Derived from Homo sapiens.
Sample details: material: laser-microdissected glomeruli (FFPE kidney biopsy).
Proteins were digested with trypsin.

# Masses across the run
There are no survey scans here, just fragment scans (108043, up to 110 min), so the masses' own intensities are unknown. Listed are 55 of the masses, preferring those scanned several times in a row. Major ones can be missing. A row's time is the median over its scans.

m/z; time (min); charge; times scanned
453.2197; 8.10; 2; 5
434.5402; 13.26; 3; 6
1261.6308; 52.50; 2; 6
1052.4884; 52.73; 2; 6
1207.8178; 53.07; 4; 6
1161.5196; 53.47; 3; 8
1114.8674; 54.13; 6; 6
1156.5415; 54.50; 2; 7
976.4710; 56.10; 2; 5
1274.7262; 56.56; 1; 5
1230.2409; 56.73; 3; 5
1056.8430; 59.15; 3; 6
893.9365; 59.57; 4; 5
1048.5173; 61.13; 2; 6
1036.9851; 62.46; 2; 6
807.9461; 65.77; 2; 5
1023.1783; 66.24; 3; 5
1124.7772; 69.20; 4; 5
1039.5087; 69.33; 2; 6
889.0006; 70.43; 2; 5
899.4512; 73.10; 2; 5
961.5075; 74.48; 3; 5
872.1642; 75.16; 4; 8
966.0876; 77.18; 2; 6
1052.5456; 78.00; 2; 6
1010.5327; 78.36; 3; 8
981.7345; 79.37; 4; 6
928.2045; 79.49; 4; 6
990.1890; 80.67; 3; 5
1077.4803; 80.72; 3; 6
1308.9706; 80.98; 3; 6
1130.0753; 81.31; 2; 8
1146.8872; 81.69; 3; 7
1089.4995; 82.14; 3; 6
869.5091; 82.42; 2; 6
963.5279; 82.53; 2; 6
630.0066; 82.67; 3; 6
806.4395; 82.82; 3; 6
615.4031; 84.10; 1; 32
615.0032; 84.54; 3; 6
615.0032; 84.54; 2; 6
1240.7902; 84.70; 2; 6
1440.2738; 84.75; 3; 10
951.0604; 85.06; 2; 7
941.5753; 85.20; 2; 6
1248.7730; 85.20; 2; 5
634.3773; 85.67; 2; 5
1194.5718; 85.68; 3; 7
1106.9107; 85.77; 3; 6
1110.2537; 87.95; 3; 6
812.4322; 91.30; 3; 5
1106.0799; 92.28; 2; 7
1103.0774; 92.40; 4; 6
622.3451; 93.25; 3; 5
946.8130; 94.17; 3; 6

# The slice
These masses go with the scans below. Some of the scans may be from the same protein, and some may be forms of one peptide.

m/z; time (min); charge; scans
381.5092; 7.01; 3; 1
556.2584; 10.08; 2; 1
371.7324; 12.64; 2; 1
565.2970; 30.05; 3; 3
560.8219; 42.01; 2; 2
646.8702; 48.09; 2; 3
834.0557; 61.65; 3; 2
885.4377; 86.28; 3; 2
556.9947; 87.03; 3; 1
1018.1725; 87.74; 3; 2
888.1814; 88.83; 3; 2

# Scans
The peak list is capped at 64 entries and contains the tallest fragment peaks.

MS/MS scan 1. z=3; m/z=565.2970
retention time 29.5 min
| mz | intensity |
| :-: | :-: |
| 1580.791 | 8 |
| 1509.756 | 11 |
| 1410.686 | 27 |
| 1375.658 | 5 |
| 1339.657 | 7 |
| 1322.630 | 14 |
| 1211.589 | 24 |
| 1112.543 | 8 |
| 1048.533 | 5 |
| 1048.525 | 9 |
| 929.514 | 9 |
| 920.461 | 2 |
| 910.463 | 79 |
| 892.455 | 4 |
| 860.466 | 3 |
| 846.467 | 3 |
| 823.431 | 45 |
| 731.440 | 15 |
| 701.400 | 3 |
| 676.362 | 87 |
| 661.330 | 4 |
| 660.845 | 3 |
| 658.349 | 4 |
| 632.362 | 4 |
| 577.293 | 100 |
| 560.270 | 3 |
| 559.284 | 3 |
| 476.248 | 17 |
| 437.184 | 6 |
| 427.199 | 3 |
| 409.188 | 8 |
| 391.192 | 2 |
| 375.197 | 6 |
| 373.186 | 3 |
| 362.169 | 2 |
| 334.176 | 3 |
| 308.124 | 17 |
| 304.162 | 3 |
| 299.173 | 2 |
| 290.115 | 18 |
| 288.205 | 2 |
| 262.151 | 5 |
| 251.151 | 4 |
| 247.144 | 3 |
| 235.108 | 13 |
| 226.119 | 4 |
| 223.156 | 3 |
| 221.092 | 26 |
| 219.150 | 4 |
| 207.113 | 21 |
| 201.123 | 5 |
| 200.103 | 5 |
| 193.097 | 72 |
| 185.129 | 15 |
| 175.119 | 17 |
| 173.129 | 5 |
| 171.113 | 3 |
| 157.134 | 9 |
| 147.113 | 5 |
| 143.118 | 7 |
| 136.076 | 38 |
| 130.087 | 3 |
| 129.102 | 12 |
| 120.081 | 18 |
ID: IAVAQYSDDVK[Methyl]VESR
Assignment confidence: 85%
Source protein: Collagen alpha-3(VI) chain (COL6A3, P12111)
What each peak is:
136.076  imm. Y
157.134  a2+
175.119  y1+
185.129  b2+
262.151  y2+
299.173  int. VAQ
373.186  y3-H2O+
391.192  y3+
731.440  y6+
846.467  y7+
1048.525  y9+
1211.589  y10+
1322.630  y11-NH3+
1339.657  y11+
1410.686  y12+
1509.756  y13+
1580.791  y14+

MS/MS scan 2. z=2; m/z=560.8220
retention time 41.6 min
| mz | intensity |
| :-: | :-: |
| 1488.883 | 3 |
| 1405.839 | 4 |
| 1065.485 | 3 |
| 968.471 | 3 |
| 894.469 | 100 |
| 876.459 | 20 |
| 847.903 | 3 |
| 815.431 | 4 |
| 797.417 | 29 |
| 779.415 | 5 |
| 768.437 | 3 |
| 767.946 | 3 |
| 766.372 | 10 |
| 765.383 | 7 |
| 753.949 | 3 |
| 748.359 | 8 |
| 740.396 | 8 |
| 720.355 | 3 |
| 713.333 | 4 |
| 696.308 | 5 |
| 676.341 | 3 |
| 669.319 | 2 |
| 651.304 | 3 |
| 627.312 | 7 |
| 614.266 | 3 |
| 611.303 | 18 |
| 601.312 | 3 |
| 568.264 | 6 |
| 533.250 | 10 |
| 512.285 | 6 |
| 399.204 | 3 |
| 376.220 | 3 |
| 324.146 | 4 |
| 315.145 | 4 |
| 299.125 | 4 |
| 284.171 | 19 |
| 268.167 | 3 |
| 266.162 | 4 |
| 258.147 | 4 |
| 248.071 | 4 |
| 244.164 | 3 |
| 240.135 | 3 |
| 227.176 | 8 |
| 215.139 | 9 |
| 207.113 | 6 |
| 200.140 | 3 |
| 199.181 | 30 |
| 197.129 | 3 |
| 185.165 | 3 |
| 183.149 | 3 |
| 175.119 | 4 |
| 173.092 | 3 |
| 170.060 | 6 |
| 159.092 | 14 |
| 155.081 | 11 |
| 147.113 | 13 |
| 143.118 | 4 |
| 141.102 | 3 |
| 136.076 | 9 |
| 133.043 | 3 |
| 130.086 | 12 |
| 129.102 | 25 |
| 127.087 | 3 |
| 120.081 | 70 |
ID: LLPGLDLN[Deamidated]HK
Assignment confidence: 99%
Source protein: Neprilysin (MME, P08473)
What each peak is:
127.087  int. PG-CO
129.102  y1-H2O+
130.086  y1-NH3+
147.113  y1+
155.081  int. PG
199.181  a2+
227.176  b2+
266.162  y2-H2O+
268.167  int. LPG
284.171  y2+
399.204  y3+
512.285  y4+
611.303  int. PGLDLN[Deamidated]
627.312  y5+
740.396  y6+
797.417  y7+
876.459  y8-H2O+
894.469  y8+

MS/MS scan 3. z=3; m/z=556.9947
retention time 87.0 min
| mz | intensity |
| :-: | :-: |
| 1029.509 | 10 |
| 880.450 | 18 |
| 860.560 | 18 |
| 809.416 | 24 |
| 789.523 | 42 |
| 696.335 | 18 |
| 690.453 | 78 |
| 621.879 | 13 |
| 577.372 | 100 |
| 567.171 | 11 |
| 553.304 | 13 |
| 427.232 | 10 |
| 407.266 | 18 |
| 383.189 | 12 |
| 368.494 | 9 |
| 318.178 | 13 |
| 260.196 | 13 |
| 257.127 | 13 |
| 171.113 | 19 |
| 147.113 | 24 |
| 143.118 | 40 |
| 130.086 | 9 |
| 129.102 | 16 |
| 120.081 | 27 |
ID: AVQQPDGLAVLGIFLK
Assignment confidence: 99%
Source protein: Carbonic anhydrase 2 (CA2, P00918)
What each peak is:
120.081  imm. F
129.102  y1-H2O+
130.086  y1-NH3+
143.118  a2+
147.113  y1+
171.113  b2+
260.196  y2+
407.266  y3+
427.232  b4+
577.372  y5+
621.879  y12++
690.453  y6+
696.335  b7+
789.523  y7+
809.416  b8+
860.560  y8+
880.450  b9+

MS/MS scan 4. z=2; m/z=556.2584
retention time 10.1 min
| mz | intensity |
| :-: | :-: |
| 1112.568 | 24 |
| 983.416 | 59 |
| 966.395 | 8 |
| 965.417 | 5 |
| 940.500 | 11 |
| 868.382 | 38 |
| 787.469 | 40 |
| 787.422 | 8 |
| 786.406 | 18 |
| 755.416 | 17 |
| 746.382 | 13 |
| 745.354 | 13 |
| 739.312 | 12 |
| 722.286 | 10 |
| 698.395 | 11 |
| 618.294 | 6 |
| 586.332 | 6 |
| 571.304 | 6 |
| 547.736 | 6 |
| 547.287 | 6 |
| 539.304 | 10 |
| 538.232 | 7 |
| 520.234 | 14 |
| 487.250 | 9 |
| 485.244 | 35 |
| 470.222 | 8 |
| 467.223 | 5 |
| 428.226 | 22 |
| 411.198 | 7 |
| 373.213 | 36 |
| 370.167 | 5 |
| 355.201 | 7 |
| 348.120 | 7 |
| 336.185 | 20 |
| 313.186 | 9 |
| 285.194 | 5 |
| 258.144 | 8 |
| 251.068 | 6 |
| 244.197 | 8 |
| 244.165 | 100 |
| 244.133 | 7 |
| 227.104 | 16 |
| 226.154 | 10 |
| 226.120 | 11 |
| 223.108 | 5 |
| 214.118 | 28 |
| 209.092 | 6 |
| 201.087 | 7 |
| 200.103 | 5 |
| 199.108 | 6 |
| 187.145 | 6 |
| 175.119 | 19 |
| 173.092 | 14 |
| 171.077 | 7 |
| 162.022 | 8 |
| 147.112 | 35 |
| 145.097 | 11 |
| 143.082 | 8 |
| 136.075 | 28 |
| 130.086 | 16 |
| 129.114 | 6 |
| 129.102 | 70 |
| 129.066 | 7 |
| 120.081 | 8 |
ID: KN[Deamidated]SYMNPEK
Assignment confidence: 99%
Source protein: Neprilysin (MME, P08473)
What each peak is:
129.102  y1-H2O+
130.086  y1-NH3+
136.075  imm. Y
147.112  y1+
226.120  b2-H2O+
227.104  b2-NH3+
244.133  b2+
258.144  y2-H2O+
355.201  y3-H2O+
373.213  y3+
470.222  y4-NH3+
487.250  y4+
547.736  precursor-NH3++
618.294  y5+
722.286  b6-NH3+
739.312  b6+
868.382  y7+
965.417  b8+
966.395  y8-NH3+
983.416  y8+

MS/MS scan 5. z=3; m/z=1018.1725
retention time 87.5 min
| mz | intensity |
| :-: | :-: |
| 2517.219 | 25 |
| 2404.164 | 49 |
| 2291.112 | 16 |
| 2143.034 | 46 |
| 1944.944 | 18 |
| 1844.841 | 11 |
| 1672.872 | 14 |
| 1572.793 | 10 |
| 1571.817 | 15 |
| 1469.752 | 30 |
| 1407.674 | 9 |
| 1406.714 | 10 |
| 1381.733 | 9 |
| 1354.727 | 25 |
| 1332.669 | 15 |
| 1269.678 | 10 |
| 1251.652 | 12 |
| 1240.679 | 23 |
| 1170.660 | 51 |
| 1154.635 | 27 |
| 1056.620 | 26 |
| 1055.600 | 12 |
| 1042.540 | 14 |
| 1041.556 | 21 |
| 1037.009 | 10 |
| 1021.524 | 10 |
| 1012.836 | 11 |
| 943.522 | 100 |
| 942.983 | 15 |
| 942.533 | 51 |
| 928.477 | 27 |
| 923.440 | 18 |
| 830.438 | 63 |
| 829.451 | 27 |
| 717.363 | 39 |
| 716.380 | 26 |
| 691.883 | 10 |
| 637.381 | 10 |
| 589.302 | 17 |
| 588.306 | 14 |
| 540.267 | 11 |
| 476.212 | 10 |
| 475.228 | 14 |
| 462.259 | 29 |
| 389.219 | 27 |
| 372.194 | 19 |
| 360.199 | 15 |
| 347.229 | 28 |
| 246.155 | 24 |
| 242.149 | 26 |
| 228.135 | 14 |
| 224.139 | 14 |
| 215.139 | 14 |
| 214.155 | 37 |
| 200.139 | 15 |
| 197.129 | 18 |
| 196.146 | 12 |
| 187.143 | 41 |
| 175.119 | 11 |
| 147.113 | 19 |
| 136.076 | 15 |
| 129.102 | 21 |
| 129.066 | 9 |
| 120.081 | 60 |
ID: QLFFLNFAQVWC[Carbamidomethyl]GTYRPEYAVN[Deamidated]SIK
Assignment confidence: 90%
Source protein: Neprilysin (MME, P08473)
What each peak is:
120.081  imm. F
129.102  y1-H2O+
136.076  imm. Y
147.113  y1+
214.155  a2+
224.139  b2-H2O+
242.149  b2+
347.229  y3+
372.194  b3-NH3+
389.219  b3+
462.259  y4+
1021.524  y9+
1332.669  y22++
1844.841  y15+
2143.034  y18+
2404.164  y20+
2517.219  y21+

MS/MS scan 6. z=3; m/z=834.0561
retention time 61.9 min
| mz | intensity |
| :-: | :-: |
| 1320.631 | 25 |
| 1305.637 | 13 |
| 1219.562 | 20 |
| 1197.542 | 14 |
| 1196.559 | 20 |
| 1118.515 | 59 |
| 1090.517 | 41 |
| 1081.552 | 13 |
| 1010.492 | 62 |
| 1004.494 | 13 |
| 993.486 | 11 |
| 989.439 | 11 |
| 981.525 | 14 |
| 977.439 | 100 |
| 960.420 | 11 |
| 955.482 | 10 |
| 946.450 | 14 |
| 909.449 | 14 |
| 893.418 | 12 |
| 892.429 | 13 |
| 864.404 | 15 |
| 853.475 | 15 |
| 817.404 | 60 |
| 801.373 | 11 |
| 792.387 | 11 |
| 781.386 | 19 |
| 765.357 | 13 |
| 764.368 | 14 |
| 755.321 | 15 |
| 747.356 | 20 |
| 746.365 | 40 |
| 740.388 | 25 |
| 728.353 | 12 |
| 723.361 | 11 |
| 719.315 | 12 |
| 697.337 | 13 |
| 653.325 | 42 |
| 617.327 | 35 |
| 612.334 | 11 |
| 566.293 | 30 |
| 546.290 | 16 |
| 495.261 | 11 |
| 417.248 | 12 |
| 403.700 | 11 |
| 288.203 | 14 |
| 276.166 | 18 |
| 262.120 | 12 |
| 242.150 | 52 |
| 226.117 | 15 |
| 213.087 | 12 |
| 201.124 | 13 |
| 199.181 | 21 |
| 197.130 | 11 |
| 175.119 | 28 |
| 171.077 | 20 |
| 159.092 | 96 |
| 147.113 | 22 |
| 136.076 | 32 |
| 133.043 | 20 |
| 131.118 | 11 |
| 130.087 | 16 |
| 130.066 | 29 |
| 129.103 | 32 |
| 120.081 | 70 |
ID: NFNKDGDLVDWWTQQSASNFK
Assignment confidence: 99%
Source protein: Neprilysin (MME, P08473)
What each peak is:
120.081  imm. F
129.103  y1-H2O+
130.087  y1-NH3+
147.113  y1+
159.092  imm. W
262.120  b2+
495.261  y4+
566.293  y5+
653.325  y6+
764.368  y7-NH3+
781.386  y7+
892.429  y8-NH3+
909.449  y8+
1010.492  y9+
1090.517  a10+
1118.515  b10+
1196.559  y10+

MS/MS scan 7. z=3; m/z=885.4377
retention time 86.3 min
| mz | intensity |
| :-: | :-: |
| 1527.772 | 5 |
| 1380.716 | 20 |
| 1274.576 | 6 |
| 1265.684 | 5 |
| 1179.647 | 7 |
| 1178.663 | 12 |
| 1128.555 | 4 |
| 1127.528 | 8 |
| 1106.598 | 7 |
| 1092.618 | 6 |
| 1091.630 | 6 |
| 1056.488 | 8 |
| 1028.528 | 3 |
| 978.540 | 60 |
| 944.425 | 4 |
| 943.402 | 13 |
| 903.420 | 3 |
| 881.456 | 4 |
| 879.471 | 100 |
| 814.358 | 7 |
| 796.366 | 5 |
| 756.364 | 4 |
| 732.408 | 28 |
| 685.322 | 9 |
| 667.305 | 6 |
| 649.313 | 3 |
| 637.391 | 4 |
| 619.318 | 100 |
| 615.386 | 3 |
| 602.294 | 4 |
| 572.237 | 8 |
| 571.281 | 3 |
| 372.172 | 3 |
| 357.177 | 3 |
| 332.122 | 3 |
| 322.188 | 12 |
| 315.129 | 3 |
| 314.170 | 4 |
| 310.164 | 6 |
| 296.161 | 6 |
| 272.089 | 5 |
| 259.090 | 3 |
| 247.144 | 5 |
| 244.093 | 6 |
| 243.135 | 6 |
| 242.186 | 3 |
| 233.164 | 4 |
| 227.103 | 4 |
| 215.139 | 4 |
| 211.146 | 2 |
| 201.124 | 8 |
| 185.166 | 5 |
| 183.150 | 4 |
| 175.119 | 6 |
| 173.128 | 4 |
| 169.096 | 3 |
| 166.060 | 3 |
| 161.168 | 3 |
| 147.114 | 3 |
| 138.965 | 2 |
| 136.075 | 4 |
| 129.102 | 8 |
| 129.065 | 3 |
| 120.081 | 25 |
ID: GADQAELEEIAFDSSLVFIPAEFR
Assignment confidence: 99%
Source protein: Collagen alpha-3(VI) chain (COL6A3, P12111)
What each peak is:
120.081  imm. F
129.065  b2+
169.096  int. PA
173.128  int. SL-CO
175.119  y1+
183.150  int. IP-CO
201.124  int. SL
211.146  int. IP
215.139  int. EL-CO
243.135  int. EL
244.093  b3+
247.144  int. VF
296.161  int. AEL-H2O
310.164  y5++
314.170  int. AEL
315.129  int. ADQ
322.188  y2+
572.237  b6+
602.294  y5-NH3+
619.318  y5+
667.305  b7-H2O+
685.322  b7+
732.408  y6+
814.358  b8+
879.471  y7+
943.402  b9+
978.540  y8+
1056.488  b10+
1091.630  y9+
1127.528  b11+
1178.663  y10+
1265.684  y11+
1274.576  b12+
1380.716  y12+
1527.772  y13+

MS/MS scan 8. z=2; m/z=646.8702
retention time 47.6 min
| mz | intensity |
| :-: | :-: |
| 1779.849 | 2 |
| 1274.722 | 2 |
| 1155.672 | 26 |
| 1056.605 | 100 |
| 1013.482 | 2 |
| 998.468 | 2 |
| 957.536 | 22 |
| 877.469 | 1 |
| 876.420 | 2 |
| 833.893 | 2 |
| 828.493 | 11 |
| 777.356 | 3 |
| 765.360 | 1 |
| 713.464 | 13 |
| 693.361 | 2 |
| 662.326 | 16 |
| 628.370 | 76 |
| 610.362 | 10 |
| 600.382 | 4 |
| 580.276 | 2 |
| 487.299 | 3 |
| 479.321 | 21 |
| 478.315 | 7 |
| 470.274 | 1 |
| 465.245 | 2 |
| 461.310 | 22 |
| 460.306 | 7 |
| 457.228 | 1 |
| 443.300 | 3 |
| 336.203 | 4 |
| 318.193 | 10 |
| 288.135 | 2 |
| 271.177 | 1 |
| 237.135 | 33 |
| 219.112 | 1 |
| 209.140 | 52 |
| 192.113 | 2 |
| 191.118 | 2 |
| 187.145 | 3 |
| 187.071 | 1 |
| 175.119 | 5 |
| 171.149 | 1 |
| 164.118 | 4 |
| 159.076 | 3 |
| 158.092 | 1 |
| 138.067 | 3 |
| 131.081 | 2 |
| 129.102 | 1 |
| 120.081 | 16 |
ID: HVVEDLIAQIR
Assignment confidence: 99%
Source protein: Neprilysin (MME, P08473)
What each peak is:
158.092  y1-NH3+
175.119  y1+
209.140  a2+
237.135  b2+
271.177  y2-NH3+
318.193  b3-H2O+
336.203  b3+
457.228  int. VEDL
465.245  b4+
470.274  y4-NH3+
487.299  y4+
580.276  b5+
600.382  y5+
693.361  b6+
713.464  y6+
828.493  y7+
877.469  b8+
957.536  y8+
1056.605  y9+
1155.672  y10+

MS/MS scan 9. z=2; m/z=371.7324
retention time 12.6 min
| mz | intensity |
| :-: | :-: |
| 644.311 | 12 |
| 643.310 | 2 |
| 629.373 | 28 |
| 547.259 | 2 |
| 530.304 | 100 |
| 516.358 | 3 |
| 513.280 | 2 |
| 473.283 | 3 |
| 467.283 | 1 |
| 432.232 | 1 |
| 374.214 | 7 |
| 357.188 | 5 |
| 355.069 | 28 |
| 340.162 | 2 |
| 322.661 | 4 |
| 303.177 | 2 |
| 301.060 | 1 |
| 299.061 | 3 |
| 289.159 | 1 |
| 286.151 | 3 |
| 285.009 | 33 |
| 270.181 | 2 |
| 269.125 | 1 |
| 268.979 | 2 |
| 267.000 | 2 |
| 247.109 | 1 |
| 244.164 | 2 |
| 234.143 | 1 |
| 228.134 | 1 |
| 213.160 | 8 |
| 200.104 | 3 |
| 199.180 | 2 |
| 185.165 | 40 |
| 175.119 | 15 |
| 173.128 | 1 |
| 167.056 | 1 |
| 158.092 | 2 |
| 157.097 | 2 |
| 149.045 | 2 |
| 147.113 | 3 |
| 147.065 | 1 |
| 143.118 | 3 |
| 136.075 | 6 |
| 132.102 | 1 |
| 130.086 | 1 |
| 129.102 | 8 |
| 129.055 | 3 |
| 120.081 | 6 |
ID: IVGVAQR
Assignment confidence: 99%
Source protein: Collagen alpha-3(VI) chain (COL6A3, P12111)
What each peak is:
129.102  int. VG-CO
157.097  int. VG
158.092  y1-NH3+
175.119  y1+
185.165  a2+
200.104  int. AQ
213.160  b2+
228.134  int. GVA
270.181  b3+
286.151  y2-NH3+
303.177  y2+
357.188  y3-NH3+
374.214  y3+
473.283  y4+
513.280  y5-NH3+
530.304  y5+
629.373  y6+

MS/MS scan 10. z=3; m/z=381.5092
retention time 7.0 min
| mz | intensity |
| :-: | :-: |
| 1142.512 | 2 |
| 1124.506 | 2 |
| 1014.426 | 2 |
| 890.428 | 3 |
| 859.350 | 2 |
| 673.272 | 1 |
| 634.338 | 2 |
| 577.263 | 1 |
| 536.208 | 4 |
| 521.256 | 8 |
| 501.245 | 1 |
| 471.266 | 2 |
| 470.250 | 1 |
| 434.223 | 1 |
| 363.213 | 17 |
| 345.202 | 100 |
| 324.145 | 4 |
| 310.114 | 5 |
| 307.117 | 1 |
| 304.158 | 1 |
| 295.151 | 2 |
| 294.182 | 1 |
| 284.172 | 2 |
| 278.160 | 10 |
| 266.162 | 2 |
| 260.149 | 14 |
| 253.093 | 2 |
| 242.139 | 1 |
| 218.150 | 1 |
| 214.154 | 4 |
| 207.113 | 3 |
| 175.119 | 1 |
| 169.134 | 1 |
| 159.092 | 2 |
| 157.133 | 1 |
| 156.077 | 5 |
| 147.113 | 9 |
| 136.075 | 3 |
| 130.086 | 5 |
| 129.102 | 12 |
ID: HN[Deamidated]GPEHWHK
Assignment confidence: 98%
Source protein: Carbonic anhydrase 2 (CA2, P00918)
What each peak is:
129.102  y1-H2O+
130.086  y1-NH3+
147.113  y1+
159.092  imm. W
253.093  b2+
266.162  y2-H2O+
284.172  y2+
304.158  y4++
310.114  b3+
470.250  y3+
536.208  b5+
673.272  b6+
859.350  b7+
890.428  y7+
1142.512  precursor+

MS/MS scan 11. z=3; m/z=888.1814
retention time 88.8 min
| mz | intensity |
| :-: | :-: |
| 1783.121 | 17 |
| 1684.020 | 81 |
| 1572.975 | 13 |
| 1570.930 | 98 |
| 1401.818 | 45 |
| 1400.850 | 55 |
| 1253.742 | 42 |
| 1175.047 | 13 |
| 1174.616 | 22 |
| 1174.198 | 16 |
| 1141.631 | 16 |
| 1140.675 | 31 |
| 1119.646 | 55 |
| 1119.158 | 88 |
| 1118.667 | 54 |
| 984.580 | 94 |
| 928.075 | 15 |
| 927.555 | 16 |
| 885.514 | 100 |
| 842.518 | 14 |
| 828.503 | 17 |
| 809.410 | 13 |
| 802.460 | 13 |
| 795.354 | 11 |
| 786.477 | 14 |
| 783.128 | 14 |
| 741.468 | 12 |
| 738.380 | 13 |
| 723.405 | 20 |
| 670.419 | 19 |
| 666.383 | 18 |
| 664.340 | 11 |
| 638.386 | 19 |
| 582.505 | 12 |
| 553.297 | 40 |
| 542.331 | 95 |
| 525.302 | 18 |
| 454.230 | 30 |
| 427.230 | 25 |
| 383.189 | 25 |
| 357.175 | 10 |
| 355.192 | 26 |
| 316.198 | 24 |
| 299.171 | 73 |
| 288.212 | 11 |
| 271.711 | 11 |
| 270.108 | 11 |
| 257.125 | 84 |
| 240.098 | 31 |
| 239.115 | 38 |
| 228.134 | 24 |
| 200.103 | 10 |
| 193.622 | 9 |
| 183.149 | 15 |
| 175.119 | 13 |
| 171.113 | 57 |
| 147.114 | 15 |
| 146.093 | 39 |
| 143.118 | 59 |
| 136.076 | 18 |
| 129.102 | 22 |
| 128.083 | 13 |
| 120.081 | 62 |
Compared with scan 3, the neutral mass is about 993.56 Da heavier. Shared peaks include that scan's b2+, b4+, b8+ and y1+. Shifted by that mass, divided by the ion's charge: that scan's y2+ to 1253.742 (y12+ here), y3+ to 1400.850 (y13+ here), y5+ to 1570.930 (y15+ here), y6+ to 1684.020 (y16+ here), y12++ to 1118.667 (y22++ here).
ID: AVQQPDGLAVLGIFLK[Formyl]VGSAKPGLQK
Assignment confidence: 90%
Source protein: Carbonic anhydrase 2 (CA2, P00918)
What each peak is:
120.081  imm. F
129.102  y1-H2O+
143.118  a2+
147.114  y1+
171.113  b2+
228.134  int. VQ
257.125  int. QQ
270.108  int. PDG
299.171  b3+
357.175  int. DGLA
427.230  b4+
454.230  int. PDGLA
525.302  y5-NH3+
542.331  y5+
553.297  int. PDGLAV
670.419  y6+
741.468  y7+
809.410  b8+
828.503  y8+
842.518  y16++
885.514  y9+
927.555  y18++
984.580  y10+
1118.667  y22++
1140.675  y11+
1253.742  y12+
1400.850  y13+
1570.930  y15+
1684.020  y16+

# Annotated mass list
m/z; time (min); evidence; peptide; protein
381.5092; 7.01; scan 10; HN[Deamidated]GPEHWHK; CA2
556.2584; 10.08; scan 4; KN[Deamidated]SYMNPEK; MME
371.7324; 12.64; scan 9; IVGVAQR; COL6A3
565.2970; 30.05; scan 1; IAVAQYSDDVK[Methyl]VESR; COL6A3
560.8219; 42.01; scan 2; LLPGLDLN[Deamidated]HK; MME
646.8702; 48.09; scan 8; HVVEDLIAQIR; MME
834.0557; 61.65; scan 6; NFNKDGDLVDWWTQQSASNFK; MME
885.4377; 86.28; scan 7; GADQAELEEIAFDSSLVFIPAEFR; COL6A3
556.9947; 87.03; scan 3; AVQQPDGLAVLGIFLK; CA2
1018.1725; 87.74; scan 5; QLFFLNFAQVWC[Carbamidomethyl]GTYRPEYAVN[Deamidated]SIK; MME
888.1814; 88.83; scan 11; AVQQPDGLAVLGIFLK[Formyl]VGSAKPGLQK; CA2

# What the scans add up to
- Scans 1, 7 and 9: 3 peptides of Collagen alpha-3(VI) chain (COL6A3, P12111). These scans cover residues 419-425, 586-609 and 875-889 of its 3177 residues.
- Scans 2, 4, 5, 6 and 8: 5 peptides of Neprilysin (MME, P08473). These scans cover residues 438-448, 596-616, 674-708 and 737-745 of its 750 residues.
- Scans 3, 10 and 11: 3 peptides of Carbonic anhydrase 2 (CA2, P00918). These scans cover residues 10-18 and 133-158 of its 260 residues.